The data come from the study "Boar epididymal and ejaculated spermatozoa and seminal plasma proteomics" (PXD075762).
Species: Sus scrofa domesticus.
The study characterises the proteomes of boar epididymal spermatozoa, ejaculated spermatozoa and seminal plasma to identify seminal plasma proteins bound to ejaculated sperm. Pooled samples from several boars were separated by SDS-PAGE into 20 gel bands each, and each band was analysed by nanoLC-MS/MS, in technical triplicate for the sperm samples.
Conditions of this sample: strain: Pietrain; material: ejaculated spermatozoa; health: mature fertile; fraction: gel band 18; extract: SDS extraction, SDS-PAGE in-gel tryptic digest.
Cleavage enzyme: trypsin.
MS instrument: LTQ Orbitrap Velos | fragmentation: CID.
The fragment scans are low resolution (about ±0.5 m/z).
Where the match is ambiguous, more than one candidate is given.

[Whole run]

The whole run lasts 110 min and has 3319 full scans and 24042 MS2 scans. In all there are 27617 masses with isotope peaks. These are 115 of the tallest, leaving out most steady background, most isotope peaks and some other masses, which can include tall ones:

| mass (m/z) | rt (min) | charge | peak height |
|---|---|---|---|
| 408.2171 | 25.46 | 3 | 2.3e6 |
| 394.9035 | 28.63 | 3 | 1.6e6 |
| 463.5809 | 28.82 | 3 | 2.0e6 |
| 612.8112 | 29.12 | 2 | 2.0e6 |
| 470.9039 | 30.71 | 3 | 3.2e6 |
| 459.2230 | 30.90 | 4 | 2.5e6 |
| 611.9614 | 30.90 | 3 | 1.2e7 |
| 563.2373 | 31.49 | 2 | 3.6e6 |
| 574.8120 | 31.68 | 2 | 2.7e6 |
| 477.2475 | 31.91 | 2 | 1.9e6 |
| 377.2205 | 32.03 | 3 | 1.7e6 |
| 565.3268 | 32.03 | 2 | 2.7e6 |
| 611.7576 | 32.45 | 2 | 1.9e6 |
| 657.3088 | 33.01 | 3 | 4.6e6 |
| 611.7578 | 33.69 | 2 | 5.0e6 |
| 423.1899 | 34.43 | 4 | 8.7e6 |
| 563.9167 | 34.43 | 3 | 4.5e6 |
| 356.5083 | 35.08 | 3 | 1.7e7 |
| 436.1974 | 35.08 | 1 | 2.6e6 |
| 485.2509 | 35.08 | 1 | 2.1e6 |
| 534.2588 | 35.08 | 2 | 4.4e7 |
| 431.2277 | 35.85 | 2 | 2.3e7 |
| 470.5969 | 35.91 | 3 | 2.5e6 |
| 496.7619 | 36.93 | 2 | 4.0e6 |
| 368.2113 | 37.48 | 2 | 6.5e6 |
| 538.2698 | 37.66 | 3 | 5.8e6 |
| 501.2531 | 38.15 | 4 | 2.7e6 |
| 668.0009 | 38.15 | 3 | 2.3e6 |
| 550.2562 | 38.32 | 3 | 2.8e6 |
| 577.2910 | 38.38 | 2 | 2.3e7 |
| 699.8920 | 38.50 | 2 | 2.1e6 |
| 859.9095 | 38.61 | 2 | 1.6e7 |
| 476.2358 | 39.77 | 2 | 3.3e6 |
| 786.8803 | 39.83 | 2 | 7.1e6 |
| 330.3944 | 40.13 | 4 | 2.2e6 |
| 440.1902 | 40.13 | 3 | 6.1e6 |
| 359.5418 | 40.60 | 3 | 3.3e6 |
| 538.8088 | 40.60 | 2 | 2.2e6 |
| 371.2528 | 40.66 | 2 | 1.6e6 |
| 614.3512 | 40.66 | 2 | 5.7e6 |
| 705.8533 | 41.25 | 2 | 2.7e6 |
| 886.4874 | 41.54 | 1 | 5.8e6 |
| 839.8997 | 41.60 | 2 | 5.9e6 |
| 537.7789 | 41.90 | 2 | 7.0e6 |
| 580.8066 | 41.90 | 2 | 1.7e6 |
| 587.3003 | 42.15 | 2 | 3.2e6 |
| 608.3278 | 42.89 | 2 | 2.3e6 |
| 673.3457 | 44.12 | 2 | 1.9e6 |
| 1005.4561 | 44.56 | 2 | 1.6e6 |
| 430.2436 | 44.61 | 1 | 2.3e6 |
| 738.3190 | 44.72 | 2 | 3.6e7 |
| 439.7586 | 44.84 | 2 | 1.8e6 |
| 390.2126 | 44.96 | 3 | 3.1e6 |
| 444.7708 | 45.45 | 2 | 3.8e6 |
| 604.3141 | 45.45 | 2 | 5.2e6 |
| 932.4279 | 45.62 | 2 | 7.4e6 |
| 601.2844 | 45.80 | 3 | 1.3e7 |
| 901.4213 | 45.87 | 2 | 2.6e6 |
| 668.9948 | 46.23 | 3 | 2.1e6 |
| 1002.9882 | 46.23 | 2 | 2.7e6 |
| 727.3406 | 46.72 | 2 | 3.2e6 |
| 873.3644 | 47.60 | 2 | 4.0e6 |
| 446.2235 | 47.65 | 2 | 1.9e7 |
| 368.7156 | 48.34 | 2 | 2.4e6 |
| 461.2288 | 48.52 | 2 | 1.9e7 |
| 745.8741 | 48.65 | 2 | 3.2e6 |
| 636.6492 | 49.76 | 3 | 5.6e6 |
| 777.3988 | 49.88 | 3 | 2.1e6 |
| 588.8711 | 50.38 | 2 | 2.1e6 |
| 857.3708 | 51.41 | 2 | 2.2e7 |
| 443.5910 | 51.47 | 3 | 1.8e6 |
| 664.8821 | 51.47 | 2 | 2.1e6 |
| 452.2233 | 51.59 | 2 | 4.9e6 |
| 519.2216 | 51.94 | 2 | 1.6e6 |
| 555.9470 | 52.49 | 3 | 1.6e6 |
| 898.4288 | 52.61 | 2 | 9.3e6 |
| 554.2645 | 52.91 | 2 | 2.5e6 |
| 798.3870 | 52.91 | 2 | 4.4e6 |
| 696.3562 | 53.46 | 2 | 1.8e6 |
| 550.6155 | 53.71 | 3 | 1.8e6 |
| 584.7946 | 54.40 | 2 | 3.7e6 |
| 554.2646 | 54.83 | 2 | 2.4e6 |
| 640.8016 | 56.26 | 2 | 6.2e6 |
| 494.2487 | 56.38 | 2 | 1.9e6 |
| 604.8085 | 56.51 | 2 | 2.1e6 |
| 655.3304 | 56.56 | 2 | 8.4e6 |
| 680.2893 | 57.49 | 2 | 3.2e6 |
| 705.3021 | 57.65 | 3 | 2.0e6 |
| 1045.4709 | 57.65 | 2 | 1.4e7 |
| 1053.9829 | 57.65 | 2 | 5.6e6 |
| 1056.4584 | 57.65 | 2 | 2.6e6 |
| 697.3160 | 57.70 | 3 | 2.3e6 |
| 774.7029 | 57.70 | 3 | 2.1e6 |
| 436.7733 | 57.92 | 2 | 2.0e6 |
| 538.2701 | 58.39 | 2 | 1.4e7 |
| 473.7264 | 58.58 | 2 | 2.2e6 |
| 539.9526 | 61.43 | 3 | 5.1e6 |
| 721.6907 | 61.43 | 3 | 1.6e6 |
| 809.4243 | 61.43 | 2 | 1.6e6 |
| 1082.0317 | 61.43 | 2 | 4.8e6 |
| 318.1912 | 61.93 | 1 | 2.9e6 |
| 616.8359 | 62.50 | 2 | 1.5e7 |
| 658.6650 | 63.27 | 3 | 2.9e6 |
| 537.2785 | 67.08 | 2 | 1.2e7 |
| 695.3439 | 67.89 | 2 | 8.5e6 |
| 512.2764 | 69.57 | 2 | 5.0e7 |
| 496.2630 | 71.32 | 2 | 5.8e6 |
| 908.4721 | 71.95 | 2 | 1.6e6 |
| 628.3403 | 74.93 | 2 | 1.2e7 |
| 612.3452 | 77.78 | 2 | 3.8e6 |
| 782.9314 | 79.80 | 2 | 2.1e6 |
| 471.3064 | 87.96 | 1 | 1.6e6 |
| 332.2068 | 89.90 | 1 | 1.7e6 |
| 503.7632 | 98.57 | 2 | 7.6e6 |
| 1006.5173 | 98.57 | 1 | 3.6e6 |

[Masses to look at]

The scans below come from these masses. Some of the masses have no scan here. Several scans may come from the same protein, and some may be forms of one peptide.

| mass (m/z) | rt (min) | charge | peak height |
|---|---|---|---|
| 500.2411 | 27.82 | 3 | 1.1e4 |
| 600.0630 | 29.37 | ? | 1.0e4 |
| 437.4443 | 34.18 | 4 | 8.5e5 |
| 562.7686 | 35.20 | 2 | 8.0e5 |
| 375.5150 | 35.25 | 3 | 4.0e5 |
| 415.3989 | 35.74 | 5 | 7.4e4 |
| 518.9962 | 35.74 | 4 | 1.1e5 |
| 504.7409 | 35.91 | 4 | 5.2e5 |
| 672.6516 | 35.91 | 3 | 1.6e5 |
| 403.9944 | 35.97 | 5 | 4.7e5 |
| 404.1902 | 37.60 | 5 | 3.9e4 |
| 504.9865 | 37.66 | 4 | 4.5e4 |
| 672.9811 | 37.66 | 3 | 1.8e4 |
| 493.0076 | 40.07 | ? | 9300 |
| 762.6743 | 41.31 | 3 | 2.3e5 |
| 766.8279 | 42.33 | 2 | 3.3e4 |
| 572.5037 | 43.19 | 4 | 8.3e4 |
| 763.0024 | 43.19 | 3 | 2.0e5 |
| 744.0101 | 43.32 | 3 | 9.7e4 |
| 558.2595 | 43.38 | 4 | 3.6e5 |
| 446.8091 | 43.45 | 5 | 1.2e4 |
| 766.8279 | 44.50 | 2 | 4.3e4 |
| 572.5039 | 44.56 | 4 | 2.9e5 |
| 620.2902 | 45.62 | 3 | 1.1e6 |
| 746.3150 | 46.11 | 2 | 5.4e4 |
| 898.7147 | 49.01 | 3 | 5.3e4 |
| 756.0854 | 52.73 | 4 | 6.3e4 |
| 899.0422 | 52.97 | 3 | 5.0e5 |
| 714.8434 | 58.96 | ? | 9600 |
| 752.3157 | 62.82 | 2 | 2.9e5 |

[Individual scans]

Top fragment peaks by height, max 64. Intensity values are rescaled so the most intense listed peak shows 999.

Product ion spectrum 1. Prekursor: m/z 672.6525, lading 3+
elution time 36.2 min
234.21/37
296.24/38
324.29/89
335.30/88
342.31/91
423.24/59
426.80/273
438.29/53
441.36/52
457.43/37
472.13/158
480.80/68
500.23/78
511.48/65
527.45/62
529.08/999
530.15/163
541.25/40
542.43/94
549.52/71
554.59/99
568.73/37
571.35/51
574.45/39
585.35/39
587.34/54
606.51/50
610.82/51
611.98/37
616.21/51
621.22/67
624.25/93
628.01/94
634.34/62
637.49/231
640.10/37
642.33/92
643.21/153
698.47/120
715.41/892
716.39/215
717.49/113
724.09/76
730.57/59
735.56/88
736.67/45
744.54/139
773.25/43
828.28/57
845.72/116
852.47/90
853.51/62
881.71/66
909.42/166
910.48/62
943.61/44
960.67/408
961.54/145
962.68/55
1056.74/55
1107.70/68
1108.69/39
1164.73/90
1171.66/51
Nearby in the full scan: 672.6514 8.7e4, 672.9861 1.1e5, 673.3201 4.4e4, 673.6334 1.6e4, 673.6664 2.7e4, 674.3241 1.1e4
Marked peaks: y_2 = 335.30; y_5 = 715.41; y_6 = 852.47; y_6++ = 426.80; y_7 = 909.42; y_8 = 1056.74; y_9 = 1171.66; y_11++ = 724.09; b_4 = 441.36; b_6 = 698.47; b_8 = 960.67; b_8++ = 480.80; b_9 = 1107.70; b_9++ = 554.59; b_10 = 1164.73; b_12++ = 744.54; b_13++ = 773.25; b_11-H2O++ = 642.33; b_12-H2O++ = 735.56; a_5 = 542.43; y_3 or b_8-H2O++ = 472.13; y_8++ or y_4 = 529.08; y_13++ or b_7 = 845.72; y_5 13C = 716.39; y_6 13C = 853.51; y_7 13C = 910.48; b_8 13C = 961.54; b_9 13C = 1108.69
Best candidate: LGRNEKFDFGHWGHC[Carbamidomethyl]R
Est. probability: 0.99
Protein: Sperm-associated acrosin inhibitor (P26461)

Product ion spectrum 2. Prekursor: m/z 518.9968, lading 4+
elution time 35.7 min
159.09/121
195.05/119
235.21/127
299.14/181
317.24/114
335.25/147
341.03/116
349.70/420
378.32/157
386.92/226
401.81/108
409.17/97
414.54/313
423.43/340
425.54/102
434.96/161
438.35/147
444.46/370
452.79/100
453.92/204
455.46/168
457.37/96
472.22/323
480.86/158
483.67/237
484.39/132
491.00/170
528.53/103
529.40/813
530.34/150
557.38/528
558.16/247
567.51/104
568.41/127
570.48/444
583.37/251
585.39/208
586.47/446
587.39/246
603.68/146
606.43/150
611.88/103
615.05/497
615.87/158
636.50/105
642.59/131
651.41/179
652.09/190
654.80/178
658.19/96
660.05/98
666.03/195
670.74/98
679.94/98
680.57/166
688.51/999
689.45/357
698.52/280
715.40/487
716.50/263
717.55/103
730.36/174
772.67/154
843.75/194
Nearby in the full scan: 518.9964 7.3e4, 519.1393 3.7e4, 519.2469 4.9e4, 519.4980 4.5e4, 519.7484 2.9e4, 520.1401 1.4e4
Marked peaks: no ion series assigned
Best candidate: unidentified

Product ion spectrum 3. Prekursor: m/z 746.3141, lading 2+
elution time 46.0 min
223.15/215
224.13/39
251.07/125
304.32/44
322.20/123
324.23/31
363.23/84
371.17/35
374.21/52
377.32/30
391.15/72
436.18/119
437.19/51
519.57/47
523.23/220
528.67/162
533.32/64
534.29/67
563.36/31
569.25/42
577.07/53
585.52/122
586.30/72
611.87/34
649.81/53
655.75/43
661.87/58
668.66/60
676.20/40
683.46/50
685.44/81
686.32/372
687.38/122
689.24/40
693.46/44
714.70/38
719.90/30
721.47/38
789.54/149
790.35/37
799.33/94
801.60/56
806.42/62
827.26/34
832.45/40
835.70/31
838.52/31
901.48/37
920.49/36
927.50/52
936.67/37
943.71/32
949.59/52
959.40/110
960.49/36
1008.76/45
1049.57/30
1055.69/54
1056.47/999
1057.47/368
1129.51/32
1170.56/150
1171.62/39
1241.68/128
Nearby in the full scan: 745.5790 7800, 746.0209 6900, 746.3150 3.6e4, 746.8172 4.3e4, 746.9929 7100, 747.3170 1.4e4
Marked peaks: no ion series assigned
Best candidate: unassigned

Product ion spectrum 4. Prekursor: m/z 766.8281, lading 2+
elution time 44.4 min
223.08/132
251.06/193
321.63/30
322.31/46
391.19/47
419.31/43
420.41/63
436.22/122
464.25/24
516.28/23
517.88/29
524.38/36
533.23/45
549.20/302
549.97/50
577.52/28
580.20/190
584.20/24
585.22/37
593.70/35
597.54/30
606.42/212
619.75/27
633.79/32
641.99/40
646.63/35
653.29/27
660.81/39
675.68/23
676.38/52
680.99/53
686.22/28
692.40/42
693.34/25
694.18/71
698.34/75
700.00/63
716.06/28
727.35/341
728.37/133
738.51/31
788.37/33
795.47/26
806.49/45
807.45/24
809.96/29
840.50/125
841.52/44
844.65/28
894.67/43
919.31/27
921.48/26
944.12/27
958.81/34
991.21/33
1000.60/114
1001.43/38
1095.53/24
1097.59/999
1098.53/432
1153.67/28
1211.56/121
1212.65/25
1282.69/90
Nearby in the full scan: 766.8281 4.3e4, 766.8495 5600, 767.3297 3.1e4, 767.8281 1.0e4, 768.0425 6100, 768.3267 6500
Marked peaks: y_3 = 420.41; y_4 = 580.20; y_5 = 727.35; y_6 = 840.50; y_7 = 1000.60; y_8 = 1097.59; y_8++ = 549.20; y_9 = 1211.56; y_9++ = 606.42; y_10 = 1282.69; y_10++ = 641.99; b_2 = 251.06; b_3 = 322.31; b_4 = 436.22; b_5 = 533.23; b_7 = 806.49; b_4-NH3 = 419.31; b_5-NH3 = 516.28; b_6-NH3 = 676.38; b_7-H2O = 788.37; b_9-H2O = 1095.53; a_2 = 223.08; y_5 13C = 728.37; b_7 13C = 807.45; y_6 13C = 841.52; y_7 13C = 1001.43; y_8 13C = 1098.53; y_9 13C = 1212.65
Best candidate: SYANPC[Carbamidomethyl]IFC[Carbamidomethyl]SE[Carbamidomethyl]K
Est. probability: 0.60
Other contenders: SYANPC[Carbamidomethyl]IFC[Carbamidomethyl]SEK[Carbamidomethyl] 0.15; something unlisted 0.25
The fragments leave the site open.
Protein: Sperm-associated acrosin inhibitor (P26461), if the peptide is right

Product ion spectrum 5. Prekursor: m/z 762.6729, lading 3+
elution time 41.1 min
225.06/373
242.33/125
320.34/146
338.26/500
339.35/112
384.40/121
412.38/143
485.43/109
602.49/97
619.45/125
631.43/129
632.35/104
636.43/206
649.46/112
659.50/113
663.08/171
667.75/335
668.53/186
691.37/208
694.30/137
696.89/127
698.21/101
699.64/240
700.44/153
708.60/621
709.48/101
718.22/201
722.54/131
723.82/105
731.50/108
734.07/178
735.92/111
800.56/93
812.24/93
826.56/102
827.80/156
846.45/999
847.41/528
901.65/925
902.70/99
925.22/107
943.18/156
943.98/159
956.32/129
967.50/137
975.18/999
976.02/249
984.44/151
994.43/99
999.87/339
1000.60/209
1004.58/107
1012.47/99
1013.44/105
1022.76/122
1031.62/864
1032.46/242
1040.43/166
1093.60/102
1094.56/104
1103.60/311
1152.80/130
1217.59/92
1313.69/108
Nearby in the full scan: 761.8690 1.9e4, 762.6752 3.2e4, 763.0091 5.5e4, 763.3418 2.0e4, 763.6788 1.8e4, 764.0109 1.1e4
Marked peaks: y_6 = 636.43; y_8 = 846.45; y_11++ = 619.45; y_14++ = 827.80; y_15++ = 901.65; y_16++ = 975.18; y_17++ = 1031.62; b_2 = 225.06; b_3 = 338.26; b_4 = 485.43; y_7-H2O = 731.50; y_8 13C = 847.41
Best candidate: SHLFFC[Carbamidomethyl]TREM[Oxidation]DPIC[Carbamidomethyl]GTNGK
Est. probability: 0.99
Protein: Sperm-associated acrosin inhibitor (P26461)

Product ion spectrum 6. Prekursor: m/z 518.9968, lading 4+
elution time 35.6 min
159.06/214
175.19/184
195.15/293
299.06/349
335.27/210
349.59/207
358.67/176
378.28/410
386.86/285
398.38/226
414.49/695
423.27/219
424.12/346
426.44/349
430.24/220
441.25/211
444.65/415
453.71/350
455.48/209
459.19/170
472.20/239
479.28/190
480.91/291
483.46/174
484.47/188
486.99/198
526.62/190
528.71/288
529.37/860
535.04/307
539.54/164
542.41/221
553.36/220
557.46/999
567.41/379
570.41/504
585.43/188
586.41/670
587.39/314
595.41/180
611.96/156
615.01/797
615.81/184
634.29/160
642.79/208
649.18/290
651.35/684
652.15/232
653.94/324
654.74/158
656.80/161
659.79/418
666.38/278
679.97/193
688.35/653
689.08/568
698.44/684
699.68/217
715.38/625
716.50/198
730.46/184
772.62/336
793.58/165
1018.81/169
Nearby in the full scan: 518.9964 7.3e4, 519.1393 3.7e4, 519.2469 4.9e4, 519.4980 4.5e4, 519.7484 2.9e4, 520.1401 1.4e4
Marked peaks: y_1 = 175.19; y_2 = 335.27; y_3 = 529.37; y_4 = 586.41; y_5++ = 386.86; y_6++ = 455.48; y_8++ = 557.46; y_9++ = 615.01; y_10++ = 688.35; b_4 = 441.25; b_5 = 570.41; b_6 = 698.44; b_8++ = 480.91; b_11++ = 651.35; b_5-NH3 = 553.36; a_5 = 542.41; b_7++ or b_4-H2O = 423.27; imm. W = 159.06; y_4 13C = 587.39
Best candidate: LGRNEKFDFGHWGH[Carbamidomethyl]C[Carbamidomethyl]R
Est. probability: 0.40
Other contenders: LGRNEKFDFGH[Carbamidomethyl]WGHC[Carbamidomethyl]R 0.25; something unlisted 0.35
The fragments leave the site open.
Protein: Sperm-associated acrosin inhibitor (P26461), if the peptide is right

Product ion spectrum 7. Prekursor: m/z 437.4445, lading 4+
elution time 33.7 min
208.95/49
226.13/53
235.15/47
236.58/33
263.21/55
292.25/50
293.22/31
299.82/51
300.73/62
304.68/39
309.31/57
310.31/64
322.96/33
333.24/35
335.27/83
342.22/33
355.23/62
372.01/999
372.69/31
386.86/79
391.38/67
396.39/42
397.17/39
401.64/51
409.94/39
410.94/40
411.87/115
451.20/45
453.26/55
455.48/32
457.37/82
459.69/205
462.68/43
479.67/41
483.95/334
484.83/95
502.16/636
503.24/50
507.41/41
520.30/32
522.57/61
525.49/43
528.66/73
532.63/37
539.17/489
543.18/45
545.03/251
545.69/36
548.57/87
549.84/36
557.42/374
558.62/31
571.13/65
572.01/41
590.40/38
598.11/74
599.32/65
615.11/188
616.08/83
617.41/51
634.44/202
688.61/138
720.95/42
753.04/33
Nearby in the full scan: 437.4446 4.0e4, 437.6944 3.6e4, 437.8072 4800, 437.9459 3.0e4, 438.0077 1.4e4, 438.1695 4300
Marked peaks: no ion series assigned
Best candidate: no confident match

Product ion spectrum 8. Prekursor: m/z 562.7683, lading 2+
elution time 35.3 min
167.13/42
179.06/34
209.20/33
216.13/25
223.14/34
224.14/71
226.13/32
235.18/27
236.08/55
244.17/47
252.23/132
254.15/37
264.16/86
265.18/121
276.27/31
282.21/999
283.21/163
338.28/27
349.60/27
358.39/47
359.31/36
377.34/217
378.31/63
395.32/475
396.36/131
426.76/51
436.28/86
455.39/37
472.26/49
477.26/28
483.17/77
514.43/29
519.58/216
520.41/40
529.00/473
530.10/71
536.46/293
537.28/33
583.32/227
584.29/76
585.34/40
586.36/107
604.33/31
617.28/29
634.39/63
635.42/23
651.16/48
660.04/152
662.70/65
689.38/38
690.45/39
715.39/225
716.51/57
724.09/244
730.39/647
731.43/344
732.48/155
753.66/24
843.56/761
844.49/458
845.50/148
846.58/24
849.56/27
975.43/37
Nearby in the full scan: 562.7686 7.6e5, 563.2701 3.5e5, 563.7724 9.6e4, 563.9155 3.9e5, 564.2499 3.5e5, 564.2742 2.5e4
Marked peaks: y_2 = 276.27; y_3 = 436.28; y_4 = 583.32; y_5 = 730.39; y_6 = 843.56; y_7++ = 519.58; b_2 = 282.21; b_3 = 395.32; b_5 = 689.38; b_6 = 849.56; b_2-H2O = 264.16; b_2-NH3 = 265.18; b_3-H2O = 377.34; a_2 = 254.15; b_3-H2O 13C = 378.31; b_3 13C = 396.36; y_4 13C = 584.29; y_5 13C = 731.43; y_6 13C = 844.49
Best candidate: SH[Carbamidomethyl]LFFC[Carbamidomethyl]TR
Est. probability: 0.90
Protein: Sperm-associated acrosin inhibitor (P26461)

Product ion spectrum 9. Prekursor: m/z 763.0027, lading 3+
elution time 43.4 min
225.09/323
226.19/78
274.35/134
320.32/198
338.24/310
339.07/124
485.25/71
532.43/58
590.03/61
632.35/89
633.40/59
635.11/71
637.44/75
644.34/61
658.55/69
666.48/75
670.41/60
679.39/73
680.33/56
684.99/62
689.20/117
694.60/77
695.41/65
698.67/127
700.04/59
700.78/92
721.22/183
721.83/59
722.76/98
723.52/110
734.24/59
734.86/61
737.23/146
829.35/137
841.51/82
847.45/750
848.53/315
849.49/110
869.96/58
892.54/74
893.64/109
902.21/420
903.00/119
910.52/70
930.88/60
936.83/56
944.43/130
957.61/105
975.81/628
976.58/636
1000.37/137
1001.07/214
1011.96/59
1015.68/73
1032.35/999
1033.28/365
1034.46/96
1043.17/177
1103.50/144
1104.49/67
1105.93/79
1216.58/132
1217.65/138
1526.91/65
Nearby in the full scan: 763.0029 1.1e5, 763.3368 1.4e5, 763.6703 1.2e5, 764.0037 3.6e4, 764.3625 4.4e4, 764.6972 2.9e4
Relative to scan 5, the neutral mass is about 0.99 Da heavier. Shared peaks include that scan's b_2, b_3 and b_4.
Marked peaks: y_6 = 637.44; y_8 = 847.45; y_15++ = 902.21; y_16++ = 975.81; y_17++ = 1032.35; y_18+++ = 734.24; b_2 = 225.09; b_3 = 338.24; b_4 = 485.25; b_5 = 632.35; b_9++ = 590.03; b_11++ = 721.22; y_8-H2O = 829.35; y_9-H2O = 944.43; b_3-H2O = 320.32; y_8 13C = 848.53
Best candidate: SHLFFC[Carbamidomethyl]TREM[Oxidation]DPIC[Carbamidomethyl]GTN[Deamidated]GK
Est. probability: 0.80
Other contenders: something unlisted 0.20
Protein: Sperm-associated acrosin inhibitor (P26461), if the peptide is right

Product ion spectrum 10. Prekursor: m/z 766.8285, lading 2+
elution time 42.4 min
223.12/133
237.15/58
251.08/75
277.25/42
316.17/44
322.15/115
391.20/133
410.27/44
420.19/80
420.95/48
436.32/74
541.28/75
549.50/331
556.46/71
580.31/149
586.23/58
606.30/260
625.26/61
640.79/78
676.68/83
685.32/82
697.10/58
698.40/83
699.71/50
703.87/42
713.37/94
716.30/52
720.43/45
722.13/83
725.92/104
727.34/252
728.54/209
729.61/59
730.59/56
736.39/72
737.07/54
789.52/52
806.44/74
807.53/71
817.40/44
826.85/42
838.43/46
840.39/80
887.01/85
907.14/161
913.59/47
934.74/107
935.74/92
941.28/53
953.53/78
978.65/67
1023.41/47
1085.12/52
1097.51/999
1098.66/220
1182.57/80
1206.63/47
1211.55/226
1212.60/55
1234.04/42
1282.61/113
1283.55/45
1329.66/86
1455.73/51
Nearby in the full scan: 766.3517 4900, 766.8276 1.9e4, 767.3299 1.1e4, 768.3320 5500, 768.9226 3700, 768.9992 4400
Marked peaks: y_3 = 420.19; y_4 = 580.31; y_5 = 727.34; y_6 = 840.39; y_8 = 1097.51; y_8++ = 549.50; y_9 = 1211.55; y_9++ = 606.30; y_10 = 1282.61; b_2 = 251.08; b_3 = 322.15; b_4 = 436.32; b_7 = 806.44; b_8 = 953.53; y_2-NH3 = 316.17; b_10-H2O = 1182.57; a_2 = 223.12; y_8 13C = 1098.66; y_9 13C = 1212.60; y_10 13C = 1283.55
Best candidate: SYANPC[Carbamidomethyl]IFC[Carbamidomethyl]SE[Carbamidomethyl]K
Est. probability: 0.40
Other contenders: SYANPC[Carbamidomethyl]IFC[Carbamidomethyl]SEK[Carbamidomethyl] 0.35; something unlisted 0.25
The fragments leave the site open.
Protein: Sperm-associated acrosin inhibitor (P26461), if the peptide is right

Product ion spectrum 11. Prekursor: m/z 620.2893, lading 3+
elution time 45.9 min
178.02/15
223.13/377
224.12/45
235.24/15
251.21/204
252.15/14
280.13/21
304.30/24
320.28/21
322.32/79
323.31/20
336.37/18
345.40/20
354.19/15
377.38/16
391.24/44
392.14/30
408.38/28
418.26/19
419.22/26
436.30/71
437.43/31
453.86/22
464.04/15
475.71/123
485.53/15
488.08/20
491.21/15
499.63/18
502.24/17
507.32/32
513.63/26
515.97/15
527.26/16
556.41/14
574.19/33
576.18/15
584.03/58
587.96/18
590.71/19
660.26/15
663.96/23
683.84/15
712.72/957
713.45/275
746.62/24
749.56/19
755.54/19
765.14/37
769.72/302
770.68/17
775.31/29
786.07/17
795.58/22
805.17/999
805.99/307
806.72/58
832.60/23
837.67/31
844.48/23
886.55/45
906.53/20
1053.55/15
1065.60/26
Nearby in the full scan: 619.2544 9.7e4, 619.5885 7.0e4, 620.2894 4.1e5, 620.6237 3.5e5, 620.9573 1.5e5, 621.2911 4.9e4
Marked peaks: y_3 = 345.40; y_6 = 746.62; y_7++ = 453.86; y_9++ = 584.03; y_10++ = 663.96; y_11++ = 712.72; y_11+++ = 475.71; y_12++ = 769.72; y_13++ = 805.17; y_14++ = 886.55; b_2 = 251.21; b_3 = 322.32; b_4 = 436.30; b_3-H2O = 304.30; b_4-NH3 = 419.22; a_2 = 223.13
Best candidate: SYANPC[Carbamidomethyl]IFC[Carbamidomethyl]SEK[Carbamidomethyl]LGR
Est. probability: 0.55
Other contenders: SYANPC[Carbamidomethyl]IFC[Carbamidomethyl]SE[Carbamidomethyl]KLGR 0.15; something unlisted 0.30
The fragments leave the site open.
Protein: Sperm-associated acrosin inhibitor (P26461), if the peptide is right

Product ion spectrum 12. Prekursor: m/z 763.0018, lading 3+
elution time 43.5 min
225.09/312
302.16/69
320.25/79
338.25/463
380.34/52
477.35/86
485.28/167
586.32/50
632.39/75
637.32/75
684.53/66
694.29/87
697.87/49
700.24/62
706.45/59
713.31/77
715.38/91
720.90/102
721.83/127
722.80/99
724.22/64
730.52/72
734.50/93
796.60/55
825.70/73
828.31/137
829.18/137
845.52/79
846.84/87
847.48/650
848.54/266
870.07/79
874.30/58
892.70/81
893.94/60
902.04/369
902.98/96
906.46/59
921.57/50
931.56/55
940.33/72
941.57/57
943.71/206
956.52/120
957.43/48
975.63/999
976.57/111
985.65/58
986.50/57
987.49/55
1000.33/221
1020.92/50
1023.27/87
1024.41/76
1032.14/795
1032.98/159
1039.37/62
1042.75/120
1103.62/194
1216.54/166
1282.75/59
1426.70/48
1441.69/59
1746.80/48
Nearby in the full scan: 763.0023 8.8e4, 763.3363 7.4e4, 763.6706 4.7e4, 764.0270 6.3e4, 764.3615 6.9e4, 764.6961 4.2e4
Relative to scan 5, the neutral mass is about 0.99 Da heavier. Recurring here: that scan's b_2, b_3, b_4, y_15++ and y_16++.
Marked peaks: y_5 = 477.35; y_6 = 637.32; y_8 = 847.48; y_12++ = 697.87; y_14++ = 828.31; y_15++ = 902.04; y_16++ = 975.63; y_17++ = 1032.14; b_2 = 225.09; b_3 = 338.25; b_4 = 485.28; b_5 = 632.39; b_11++ = 720.90; b_17++ = 1042.75; y_3-NH3 = 302.16; y_17-H2O++ = 1023.27; b_3-H2O = 320.25; y_8 13C = 848.54
Best candidate: SHLFFC[Carbamidomethyl]TREM[Oxidation]DPIC[Carbamidomethyl]GTN[Deamidated]GK
Est. probability: 0.95
Protein: Sperm-associated acrosin inhibitor (P26461)

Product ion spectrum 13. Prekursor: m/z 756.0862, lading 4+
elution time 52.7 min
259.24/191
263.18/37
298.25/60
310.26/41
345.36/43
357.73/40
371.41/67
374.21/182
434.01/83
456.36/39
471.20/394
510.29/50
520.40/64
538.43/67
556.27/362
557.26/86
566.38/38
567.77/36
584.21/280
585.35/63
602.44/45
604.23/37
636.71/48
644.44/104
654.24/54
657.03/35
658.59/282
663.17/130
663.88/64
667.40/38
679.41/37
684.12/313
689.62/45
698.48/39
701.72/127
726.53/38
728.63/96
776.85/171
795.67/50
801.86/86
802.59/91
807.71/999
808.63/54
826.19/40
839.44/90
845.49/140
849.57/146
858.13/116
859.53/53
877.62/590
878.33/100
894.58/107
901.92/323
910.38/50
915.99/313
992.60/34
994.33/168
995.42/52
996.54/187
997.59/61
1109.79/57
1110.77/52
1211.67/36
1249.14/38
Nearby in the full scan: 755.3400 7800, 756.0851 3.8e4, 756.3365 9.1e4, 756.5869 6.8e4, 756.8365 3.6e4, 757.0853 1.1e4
Marked peaks: y_7 = 849.57; y_8 = 996.54; y_11++ = 684.12; y_13++ = 776.85; y_15++ = 901.92; y_16+++ = 644.44; y_17++ = 994.33; y_18+++ = 701.72; y_21+++ = 807.71; y_22+++ = 845.49; y_24+++ = 915.99; y_4-NH3 = 456.36; b_3-H2O = 374.21; b_4-H2O = 471.20; b_5-H2O or y_5-H2O = 584.21; y_8 13C = 997.59
Best candidate: EM[Oxidation]DPIC[Carbamidomethyl]GTNGKSYAN[Deamidated]PC[Carbamidomethyl]IFC[Carbamidomethyl]SEKLGR
Est. probability: 0.70
Other contenders: EM[Oxidation]DPIC[Carbamidomethyl]GTN[Deamidated]GKSYANPC[Carbamidomethyl]IFC[Carbamidomethyl]SEKLGR 0.15
The fragments leave the site open.
Protein: Sperm-associated acrosin inhibitor (P26461)

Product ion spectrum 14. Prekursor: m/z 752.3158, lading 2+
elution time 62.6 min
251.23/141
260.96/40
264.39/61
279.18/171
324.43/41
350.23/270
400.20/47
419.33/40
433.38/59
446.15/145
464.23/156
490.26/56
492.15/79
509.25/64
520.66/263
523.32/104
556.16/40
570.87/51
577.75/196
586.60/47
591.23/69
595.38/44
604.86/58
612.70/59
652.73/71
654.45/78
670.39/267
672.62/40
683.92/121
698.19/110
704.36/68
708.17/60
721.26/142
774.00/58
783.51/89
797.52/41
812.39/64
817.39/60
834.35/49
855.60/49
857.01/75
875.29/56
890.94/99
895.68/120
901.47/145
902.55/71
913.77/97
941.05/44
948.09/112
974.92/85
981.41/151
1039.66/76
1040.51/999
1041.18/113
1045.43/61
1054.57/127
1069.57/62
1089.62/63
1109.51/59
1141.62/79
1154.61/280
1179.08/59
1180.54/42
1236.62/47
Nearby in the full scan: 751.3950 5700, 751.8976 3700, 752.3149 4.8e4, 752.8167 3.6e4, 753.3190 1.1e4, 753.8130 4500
Marked peaks: y_4 = 523.32; y_5 = 670.39; y_6 = 783.51; y_8 = 1040.51; y_9 = 1154.61; y_9++ = 577.75; b_2 = 279.18; b_3 = 350.23; b_4 = 464.23; b_6 = 721.26; b_7 = 834.35; b_8 = 981.41; b_9 = 1141.62; b_4-H2O = 446.15; b_6-NH3 = 704.36; b_7-NH3 = 817.39; a_2 = 251.23
Best candidate: [Formyl]-SYANPC[Carbamidomethyl]IFC[Carbamidomethyl]SEK
Est. probability: 0.85
Other contenders: something unlisted 0.15
Protein: Sperm-associated acrosin inhibitor (P26461)

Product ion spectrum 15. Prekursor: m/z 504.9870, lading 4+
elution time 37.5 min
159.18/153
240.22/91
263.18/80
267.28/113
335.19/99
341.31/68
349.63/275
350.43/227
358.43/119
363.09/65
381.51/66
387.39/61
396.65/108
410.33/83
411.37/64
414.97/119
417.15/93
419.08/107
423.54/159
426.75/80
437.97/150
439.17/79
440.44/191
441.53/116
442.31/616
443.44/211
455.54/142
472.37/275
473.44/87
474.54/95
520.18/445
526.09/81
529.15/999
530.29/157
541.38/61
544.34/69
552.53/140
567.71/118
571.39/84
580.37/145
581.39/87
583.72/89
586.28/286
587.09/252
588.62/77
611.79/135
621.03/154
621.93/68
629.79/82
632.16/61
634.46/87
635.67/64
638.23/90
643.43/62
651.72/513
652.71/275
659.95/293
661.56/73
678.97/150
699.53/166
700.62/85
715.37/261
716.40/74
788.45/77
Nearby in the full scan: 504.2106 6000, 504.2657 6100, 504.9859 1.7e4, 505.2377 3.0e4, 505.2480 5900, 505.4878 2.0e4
Against scan 1, the neutral mass is about 0.98 Da heavier. The peaks in common include scan 1's y_2, y_5 and y_6++.
Marked peaks: y_2 = 335.19; y_5 = 715.37; y_5++ = 358.43; y_6++ = 426.75; y_9++ = 586.28; y_10++ = 659.95; y_12++ = 788.45; b_4 = 442.31; b_5 = 571.39; b_6 = 699.53; b_11++ = 651.72; y_3 or b_8-H2O++ = 472.37; y_4 or y_8++ = 529.15; imm. W = 159.18; b_4 13C = 443.44; b_6 13C = 700.62; y_5 13C = 716.40
Best candidate: LGRN[Deamidated]EKFDFGHWGHC[Carbamidomethyl]R
Est. probability: 0.95
Protein: Sperm-associated acrosin inhibitor (P26461)

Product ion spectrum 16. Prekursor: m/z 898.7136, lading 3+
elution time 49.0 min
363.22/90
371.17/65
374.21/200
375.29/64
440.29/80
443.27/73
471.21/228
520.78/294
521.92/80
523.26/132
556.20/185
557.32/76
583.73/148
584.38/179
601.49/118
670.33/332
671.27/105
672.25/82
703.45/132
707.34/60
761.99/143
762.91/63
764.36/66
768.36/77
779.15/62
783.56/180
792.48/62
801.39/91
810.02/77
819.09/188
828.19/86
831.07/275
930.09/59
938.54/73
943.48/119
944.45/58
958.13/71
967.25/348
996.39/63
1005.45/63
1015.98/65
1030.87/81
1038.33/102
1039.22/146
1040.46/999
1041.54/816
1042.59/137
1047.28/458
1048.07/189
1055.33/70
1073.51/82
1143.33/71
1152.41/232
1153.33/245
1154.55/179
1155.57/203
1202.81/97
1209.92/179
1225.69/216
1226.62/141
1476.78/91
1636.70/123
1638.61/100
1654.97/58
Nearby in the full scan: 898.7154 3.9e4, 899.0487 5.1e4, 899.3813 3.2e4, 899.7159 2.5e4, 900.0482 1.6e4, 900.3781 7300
Relative to scan 14, this peptide measures about 1190.50 Da heavier. The peaks in common include that scan's y_4, y_5, y_6 and y_8. Moved by the same mass: that scan's b_4 to 1654.97 (b_15 here).
Marked peaks: y_3 = 363.22; y_4 = 523.26; y_5 = 670.33; y_6 = 783.56; y_7 = 943.48; y_8 = 1040.46; y_8++ = 520.78; y_10 = 1225.69; y_14++ = 831.07; y_16++ = 938.54; y_17++ = 967.25; y_18++ = 1047.28; y_20++ = 1152.41; b_15 = 1654.97; b_15++ = 828.19; y_17-H2O++ = 958.13; b_3-H2O = 374.21; b_4-H2O = 471.21; b_5-H2O = 584.38; b_10-H2O = 1073.51; b_11-H2O++ = 601.49; b_14-H2O++ = 761.99; b_15-H2O = 1636.70; b_15-H2O++ or b_7 = 819.09; y_21++ or b_21++ = 1209.92; b_3-H2O 13C = 375.29; y_5 13C = 671.27; y_7 13C = 944.45; y_8 13C = 1041.54; y_10 13C = 1226.62
Best candidate: EM[Oxidation]DPIC[Carbamidomethyl]GTNGKSYANPC[Carbamidomethyl]IFC[Carbamidomethyl]SEK
Est. probability: 0.99
Protein: Sperm-associated acrosin inhibitor (P26461)

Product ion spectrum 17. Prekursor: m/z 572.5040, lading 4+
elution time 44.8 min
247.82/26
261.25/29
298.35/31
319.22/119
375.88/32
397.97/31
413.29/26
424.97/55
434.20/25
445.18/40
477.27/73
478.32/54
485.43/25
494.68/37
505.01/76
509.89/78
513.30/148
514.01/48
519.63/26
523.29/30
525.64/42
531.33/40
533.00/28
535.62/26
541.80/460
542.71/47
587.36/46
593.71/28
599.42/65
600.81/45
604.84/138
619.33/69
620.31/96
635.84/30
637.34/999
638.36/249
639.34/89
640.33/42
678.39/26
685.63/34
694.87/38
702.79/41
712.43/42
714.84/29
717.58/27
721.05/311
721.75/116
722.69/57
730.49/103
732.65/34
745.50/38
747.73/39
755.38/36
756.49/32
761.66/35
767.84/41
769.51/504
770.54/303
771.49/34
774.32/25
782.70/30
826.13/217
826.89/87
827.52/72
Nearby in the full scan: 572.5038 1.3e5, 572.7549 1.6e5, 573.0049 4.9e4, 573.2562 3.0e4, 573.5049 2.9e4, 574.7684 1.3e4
Marked peaks: y_3 = 319.22; y_5 = 477.27; y_6 = 637.34; b_4 = 485.43; b_11++ = 721.05; b_12++ = 769.51; b_12+++ = 513.30; b_13++ = 826.13; y_6 13C = 638.36
Best candidate: SHLFFC[Carbamidomethyl]TREM[Oxidation]DPIC[Carbamidomethyl]GTN[Deamidated]GK
Est. probability: 0.40
Other contenders: something unlisted 0.60
Protein: Sperm-associated acrosin inhibitor (P26461), if the peptide is right

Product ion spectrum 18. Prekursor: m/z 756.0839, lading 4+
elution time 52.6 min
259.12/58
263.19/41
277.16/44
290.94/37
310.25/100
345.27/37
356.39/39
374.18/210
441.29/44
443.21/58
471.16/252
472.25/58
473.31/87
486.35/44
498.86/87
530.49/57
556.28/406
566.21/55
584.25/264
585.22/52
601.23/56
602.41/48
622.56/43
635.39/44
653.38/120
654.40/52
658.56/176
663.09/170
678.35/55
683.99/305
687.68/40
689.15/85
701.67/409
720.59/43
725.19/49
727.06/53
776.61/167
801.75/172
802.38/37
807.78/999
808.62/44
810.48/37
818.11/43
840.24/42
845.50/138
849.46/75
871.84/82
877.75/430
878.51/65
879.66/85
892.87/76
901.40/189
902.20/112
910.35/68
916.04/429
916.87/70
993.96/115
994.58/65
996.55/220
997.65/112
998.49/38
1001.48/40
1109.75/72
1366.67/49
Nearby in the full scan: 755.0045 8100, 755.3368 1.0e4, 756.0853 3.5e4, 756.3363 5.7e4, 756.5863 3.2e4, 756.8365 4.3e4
Marked peaks: y_4 = 473.31; y_6 = 689.15; y_7 = 849.46; y_8 = 996.55; y_8++ = 498.86; y_9 = 1109.75; y_10++ = 635.39; y_11 = 1366.67; y_11++ = 683.99; y_13++ = 776.61; y_15++ = 901.40; y_17++ = 993.96; y_17+++ = 663.09; y_18+++ = 701.67; y_21+++ = 807.78; y_22+++ = 845.50; y_23+++ = 877.75; y_24+++ = 916.04; b_2 = 277.16; b_2-H2O = 259.12; b_3-H2O = 374.18; b_4-H2O = 471.16; b_5-H2O or y_5-H2O = 584.25; b_4-H2O 13C = 472.25; y_8 13C = 997.65
Best candidate: EM[Oxidation]DPIC[Carbamidomethyl]GTN[Deamidated]GKSYANPC[Carbamidomethyl]IFC[Carbamidomethyl]SEKLGR
Est. probability: 0.85
Other contenders: something unlisted 0.15
Protein: Sperm-associated acrosin inhibitor (P26461)

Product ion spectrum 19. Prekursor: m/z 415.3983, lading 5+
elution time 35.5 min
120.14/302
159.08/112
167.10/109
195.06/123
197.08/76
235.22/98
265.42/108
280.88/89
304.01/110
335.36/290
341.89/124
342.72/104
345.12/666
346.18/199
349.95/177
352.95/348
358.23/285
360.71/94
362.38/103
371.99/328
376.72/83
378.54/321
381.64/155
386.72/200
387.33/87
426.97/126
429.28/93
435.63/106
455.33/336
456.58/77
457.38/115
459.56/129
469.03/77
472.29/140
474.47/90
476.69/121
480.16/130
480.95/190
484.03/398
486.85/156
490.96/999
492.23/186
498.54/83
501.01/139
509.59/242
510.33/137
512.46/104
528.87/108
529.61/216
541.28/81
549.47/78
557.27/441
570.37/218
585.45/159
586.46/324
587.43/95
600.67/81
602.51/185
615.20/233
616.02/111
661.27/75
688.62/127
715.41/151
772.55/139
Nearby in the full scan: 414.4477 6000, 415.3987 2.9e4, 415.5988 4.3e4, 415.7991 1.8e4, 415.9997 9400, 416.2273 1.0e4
Compared with scan 1, the neutral mass is about 57.02 Da heavier. The peaks in common include that scan's b_8++, y_2 and y_5.
Marked peaks: y_2 = 335.36; y_3 = 472.29; y_5 = 715.41; y_7++ = 484.03; y_8++ = 557.27; y_8+++ = 371.99; y_9++ = 615.20; y_10++ = 688.62; b_5 = 570.37; b_6++ = 349.95; b_8++ = 480.95; y_6++ or y_3-NH3 = 455.33; imm. F = 120.14; imm. W = 159.08
Best candidate: LGRNEKFDFGH[Carbamidomethyl]WGHC[Carbamidomethyl]R
Est. probability: 0.50
Other contenders: LGRNEKFDFGHWGH[Carbamidomethyl]C[Carbamidomethyl]R 0.20; something unlisted 0.30
The fragments leave the site open.
Protein: Sperm-associated acrosin inhibitor (P26461), if the peptide is right

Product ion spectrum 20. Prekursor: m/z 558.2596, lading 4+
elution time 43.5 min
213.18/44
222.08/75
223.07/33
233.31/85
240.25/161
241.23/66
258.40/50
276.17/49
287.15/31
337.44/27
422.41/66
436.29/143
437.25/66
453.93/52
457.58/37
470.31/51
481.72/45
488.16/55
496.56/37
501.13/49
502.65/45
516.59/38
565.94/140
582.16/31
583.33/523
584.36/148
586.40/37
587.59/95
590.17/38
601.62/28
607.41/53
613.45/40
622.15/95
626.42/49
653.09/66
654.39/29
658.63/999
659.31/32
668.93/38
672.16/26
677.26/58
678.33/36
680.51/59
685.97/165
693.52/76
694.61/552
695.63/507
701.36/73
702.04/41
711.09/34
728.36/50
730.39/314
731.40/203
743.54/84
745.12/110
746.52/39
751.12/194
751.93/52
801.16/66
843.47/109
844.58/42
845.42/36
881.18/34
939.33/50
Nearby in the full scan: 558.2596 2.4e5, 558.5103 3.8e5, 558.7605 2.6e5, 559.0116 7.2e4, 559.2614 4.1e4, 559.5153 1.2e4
Compared with scan 8, the neutral mass is about 1105.49 Da heavier. The peaks in common include scan 8's y_2, y_3, y_4, y_5 and y_6.
Marked peaks: y_2 = 276.17; y_3 = 436.29; y_4 = 583.33; y_5 = 730.39; y_6 = 843.47; y_11++ = 743.54; y_15+++ = 658.63; b_4 = 470.31; b_11++ = 694.61; b_12++ = 751.12; b_2-H2O = 240.25; y_4 13C = 584.36; y_6 13C = 844.58
Best candidate: KEPDC[Carbamidomethyl]DVYRSHLFFC[Carbamidomethyl]TR
Est. probability: 0.99
Protein: Sperm-associated acrosin inhibitor (P26461)

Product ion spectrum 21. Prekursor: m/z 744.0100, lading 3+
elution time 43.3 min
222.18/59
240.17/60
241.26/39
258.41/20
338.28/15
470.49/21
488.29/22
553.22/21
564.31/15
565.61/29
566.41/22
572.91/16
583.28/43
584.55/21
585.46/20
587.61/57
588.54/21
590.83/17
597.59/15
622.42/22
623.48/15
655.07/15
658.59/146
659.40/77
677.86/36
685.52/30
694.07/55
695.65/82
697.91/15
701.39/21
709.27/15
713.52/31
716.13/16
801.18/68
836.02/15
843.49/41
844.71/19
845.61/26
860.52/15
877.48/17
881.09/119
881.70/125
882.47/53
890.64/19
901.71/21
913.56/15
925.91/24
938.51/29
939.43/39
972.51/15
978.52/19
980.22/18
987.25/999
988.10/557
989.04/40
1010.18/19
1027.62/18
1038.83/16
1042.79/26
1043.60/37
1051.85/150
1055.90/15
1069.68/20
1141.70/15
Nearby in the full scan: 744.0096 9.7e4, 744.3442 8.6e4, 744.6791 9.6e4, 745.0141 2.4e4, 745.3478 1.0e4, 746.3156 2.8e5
Same neutral mass as scan 20, at another charge and at about the same time. Shared peaks include that scan's y_4, y_6 and y_15+++.
Marked peaks: y_4 = 583.28; y_6 = 843.49; y_12++ = 801.18; y_13++ = 881.09; y_14++ = 938.51; y_15++ = 987.25; y_15+++ = 658.59; y_16++ = 1051.85; b_2-H2O = 240.17; y_16-H2O+++ or y_16-NH3+++ = 695.65
Best candidate: KEPDC[Carbamidomethyl]DVYRSHLFFC[Carbamidomethyl]TR
Est. probability: 0.99
Protein: Sperm-associated acrosin inhibitor (P26461)

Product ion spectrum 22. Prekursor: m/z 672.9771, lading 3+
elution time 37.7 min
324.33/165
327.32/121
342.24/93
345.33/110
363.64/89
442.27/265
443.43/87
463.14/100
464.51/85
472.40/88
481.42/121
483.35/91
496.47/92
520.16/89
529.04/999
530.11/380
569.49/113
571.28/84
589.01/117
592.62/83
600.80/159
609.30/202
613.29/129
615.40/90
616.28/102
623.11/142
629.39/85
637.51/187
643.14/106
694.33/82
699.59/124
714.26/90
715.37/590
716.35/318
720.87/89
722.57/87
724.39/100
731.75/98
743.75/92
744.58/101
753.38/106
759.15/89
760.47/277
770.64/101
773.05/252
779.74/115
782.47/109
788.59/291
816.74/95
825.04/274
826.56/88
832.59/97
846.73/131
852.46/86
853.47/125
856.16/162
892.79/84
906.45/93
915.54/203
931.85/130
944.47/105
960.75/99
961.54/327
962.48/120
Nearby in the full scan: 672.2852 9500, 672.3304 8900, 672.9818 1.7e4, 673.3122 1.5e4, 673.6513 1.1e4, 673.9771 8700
Same neutral mass as scan 15, in a different charge state and at about the same time. The peaks in common include that scan's b_4, b_5, y_5 and y_12++.
Marked peaks: y_5 = 715.37; y_6 = 852.46; y_8++ = 529.04; y_12++ = 788.59; b_3 = 327.32; b_4 = 442.27; b_5 = 571.28; b_8 = 961.54; b_8++ = 481.42; y_3 or b_8-H2O++ = 472.40; b_4 13C = 443.43; y_5 13C = 716.35; b_8 13C = 962.48
Best candidate: LGRN[Deamidated]EKFDFGHWGHC[Carbamidomethyl]R
Est. probability: 0.95
Protein: Sperm-associated acrosin inhibitor (P26461)

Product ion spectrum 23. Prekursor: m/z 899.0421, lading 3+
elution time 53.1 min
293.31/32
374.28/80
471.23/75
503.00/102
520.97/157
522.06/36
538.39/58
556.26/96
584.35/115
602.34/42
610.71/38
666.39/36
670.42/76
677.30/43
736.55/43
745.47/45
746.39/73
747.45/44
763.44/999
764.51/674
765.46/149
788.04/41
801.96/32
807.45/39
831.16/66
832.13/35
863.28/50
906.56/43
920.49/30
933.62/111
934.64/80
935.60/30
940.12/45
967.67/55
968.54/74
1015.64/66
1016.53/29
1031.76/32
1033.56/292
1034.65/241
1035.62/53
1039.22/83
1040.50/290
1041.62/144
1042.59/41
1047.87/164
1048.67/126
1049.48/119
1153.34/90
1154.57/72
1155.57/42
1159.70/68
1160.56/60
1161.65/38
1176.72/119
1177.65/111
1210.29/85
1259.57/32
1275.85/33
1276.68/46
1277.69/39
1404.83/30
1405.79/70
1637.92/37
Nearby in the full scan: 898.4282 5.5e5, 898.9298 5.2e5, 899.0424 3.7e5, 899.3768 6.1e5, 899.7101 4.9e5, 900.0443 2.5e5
Relative to scan 16, this peptide measures about 0.99 Da heavier. Recurring here: that scan's y_5, y_8, y_8++, y_14++ and y_17++.
Marked peaks: y_5 = 670.42; y_8 = 1040.50; y_8++ = 520.97; y_14++ = 831.16; y_17++ = 967.67; y_18++ = 1047.87; b_5 = 602.34; b_8 = 920.49; b_11++ = 610.71; b_4-H2O = 471.23; b_5-H2O = 584.35; y_21++ or b_21++ = 1210.29; y_8 13C = 1041.62
Best candidate: EM[Oxidation]DPIC[Carbamidomethyl]GTN[Deamidated]GKSYANPC[Carbamidomethyl]IFC[Carbamidomethyl]SEK
Est. probability: 0.75
Other contenders: EM[Oxidation]DPIC[Carbamidomethyl]GTNGKSYAN[Deamidated]PC[Carbamidomethyl]IFC[Carbamidomethyl]SEK 0.10; something unlisted 0.15
The fragments leave the site open.
Protein: Sperm-associated acrosin inhibitor (P26461)

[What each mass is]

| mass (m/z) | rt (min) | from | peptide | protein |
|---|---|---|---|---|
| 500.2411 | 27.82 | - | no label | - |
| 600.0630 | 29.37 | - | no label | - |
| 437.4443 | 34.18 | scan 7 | no label | - |
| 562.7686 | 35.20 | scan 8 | SH[Carbamidomethyl]LFFC[Carbamidomethyl]TR | Sperm-associated acrosin inhibitor (P26461) |
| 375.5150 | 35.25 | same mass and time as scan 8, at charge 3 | SH[Carbamidomethyl]LFFC[Carbamidomethyl]TR | Sperm-associated acrosin inhibitor (P26461) |
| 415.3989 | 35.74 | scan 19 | LGRNEKFDFGH[Carbamidomethyl]WGHC[Carbamidomethyl]R (uncertain) | Sperm-associated acrosin inhibitor (P26461), if the peptide is right |
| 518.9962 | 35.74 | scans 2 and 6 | LGRNEKFDFGHWGH[Carbamidomethyl]C[Carbamidomethyl]R (only a guess) | Sperm-associated acrosin inhibitor (P26461), if the peptide is right |
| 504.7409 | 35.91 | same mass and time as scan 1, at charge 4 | LGRNEKFDFGHWGHC[Carbamidomethyl]R | Sperm-associated acrosin inhibitor (P26461) |
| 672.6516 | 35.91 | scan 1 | LGRNEKFDFGHWGHC[Carbamidomethyl]R | Sperm-associated acrosin inhibitor (P26461) |
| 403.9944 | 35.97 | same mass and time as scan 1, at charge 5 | LGRNEKFDFGHWGHC[Carbamidomethyl]R | Sperm-associated acrosin inhibitor (P26461) |
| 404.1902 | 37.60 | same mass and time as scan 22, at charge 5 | LGRN[Deamidated]EKFDFGHWGHC[Carbamidomethyl]R | Sperm-associated acrosin inhibitor (P26461) |
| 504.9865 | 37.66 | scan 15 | LGRN[Deamidated]EKFDFGHWGHC[Carbamidomethyl]R | Sperm-associated acrosin inhibitor (P26461) |
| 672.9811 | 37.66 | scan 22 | LGRN[Deamidated]EKFDFGHWGHC[Carbamidomethyl]R | Sperm-associated acrosin inhibitor (P26461) |
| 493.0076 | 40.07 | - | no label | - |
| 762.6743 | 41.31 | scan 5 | SHLFFC[Carbamidomethyl]TREM[Oxidation]DPIC[Carbamidomethyl]GTNGK | Sperm-associated acrosin inhibitor (P26461) |
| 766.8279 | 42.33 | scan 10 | SYANPC[Carbamidomethyl]IFC[Carbamidomethyl]SE[Carbamidomethyl]K (only a guess) | Sperm-associated acrosin inhibitor (P26461), if the peptide is right |
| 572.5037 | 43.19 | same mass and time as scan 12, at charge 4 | SHLFFC[Carbamidomethyl]TREM[Oxidation]DPIC[Carbamidomethyl]GTN[Deamidated]GK | Sperm-associated acrosin inhibitor (P26461) |
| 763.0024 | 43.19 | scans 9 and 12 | SHLFFC[Carbamidomethyl]TREM[Oxidation]DPIC[Carbamidomethyl]GTN[Deamidated]GK | Sperm-associated acrosin inhibitor (P26461) |
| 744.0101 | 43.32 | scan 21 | KEPDC[Carbamidomethyl]DVYRSHLFFC[Carbamidomethyl]TR | Sperm-associated acrosin inhibitor (P26461) |
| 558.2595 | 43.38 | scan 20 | KEPDC[Carbamidomethyl]DVYRSHLFFC[Carbamidomethyl]TR | Sperm-associated acrosin inhibitor (P26461) |
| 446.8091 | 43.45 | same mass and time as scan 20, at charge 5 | KEPDC[Carbamidomethyl]DVYRSHLFFC[Carbamidomethyl]TR | Sperm-associated acrosin inhibitor (P26461) |
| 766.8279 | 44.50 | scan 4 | SYANPC[Carbamidomethyl]IFC[Carbamidomethyl]SE[Carbamidomethyl]K (uncertain) | Sperm-associated acrosin inhibitor (P26461), if the peptide is right |
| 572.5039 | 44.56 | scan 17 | SHLFFC[Carbamidomethyl]TREM[Oxidation]DPIC[Carbamidomethyl]GTN[Deamidated]GK (only a guess) | Sperm-associated acrosin inhibitor (P26461), if the peptide is right |
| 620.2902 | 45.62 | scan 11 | SYANPC[Carbamidomethyl]IFC[Carbamidomethyl]SEK[Carbamidomethyl]LGR (uncertain) | Sperm-associated acrosin inhibitor (P26461), if the peptide is right |
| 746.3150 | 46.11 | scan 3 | no label | - |
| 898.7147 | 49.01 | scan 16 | EM[Oxidation]DPIC[Carbamidomethyl]GTNGKSYANPC[Carbamidomethyl]IFC[Carbamidomethyl]SEK | Sperm-associated acrosin inhibitor (P26461) |
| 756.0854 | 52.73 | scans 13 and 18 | EM[Oxidation]DPIC[Carbamidomethyl]GTN[Deamidated]GKSYANPC[Carbamidomethyl]IFC[Carbamidomethyl]SEKLGR | Sperm-associated acrosin inhibitor (P26461) |
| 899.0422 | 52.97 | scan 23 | EM[Oxidation]DPIC[Carbamidomethyl]GTN[Deamidated]GKSYANPC[Carbamidomethyl]IFC[Carbamidomethyl]SEK (site uncertain) | Sperm-associated acrosin inhibitor (P26461) |
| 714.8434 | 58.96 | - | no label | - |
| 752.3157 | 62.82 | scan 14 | [Formyl]-SYANPC[Carbamidomethyl]IFC[Carbamidomethyl]SEK | Sperm-associated acrosin inhibitor (P26461) |

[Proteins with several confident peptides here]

- Scans 1, 5, 8, 12, 13, 14, 15, 16, 18, 20, 21, 22 and 23: 7 peptides of Sperm-associated acrosin inhibitor (P26461). These scans cover residues 34-89 of its 97 residues. Scans 4, 6, 9, 10, 11, 17 and 19 may belong here too.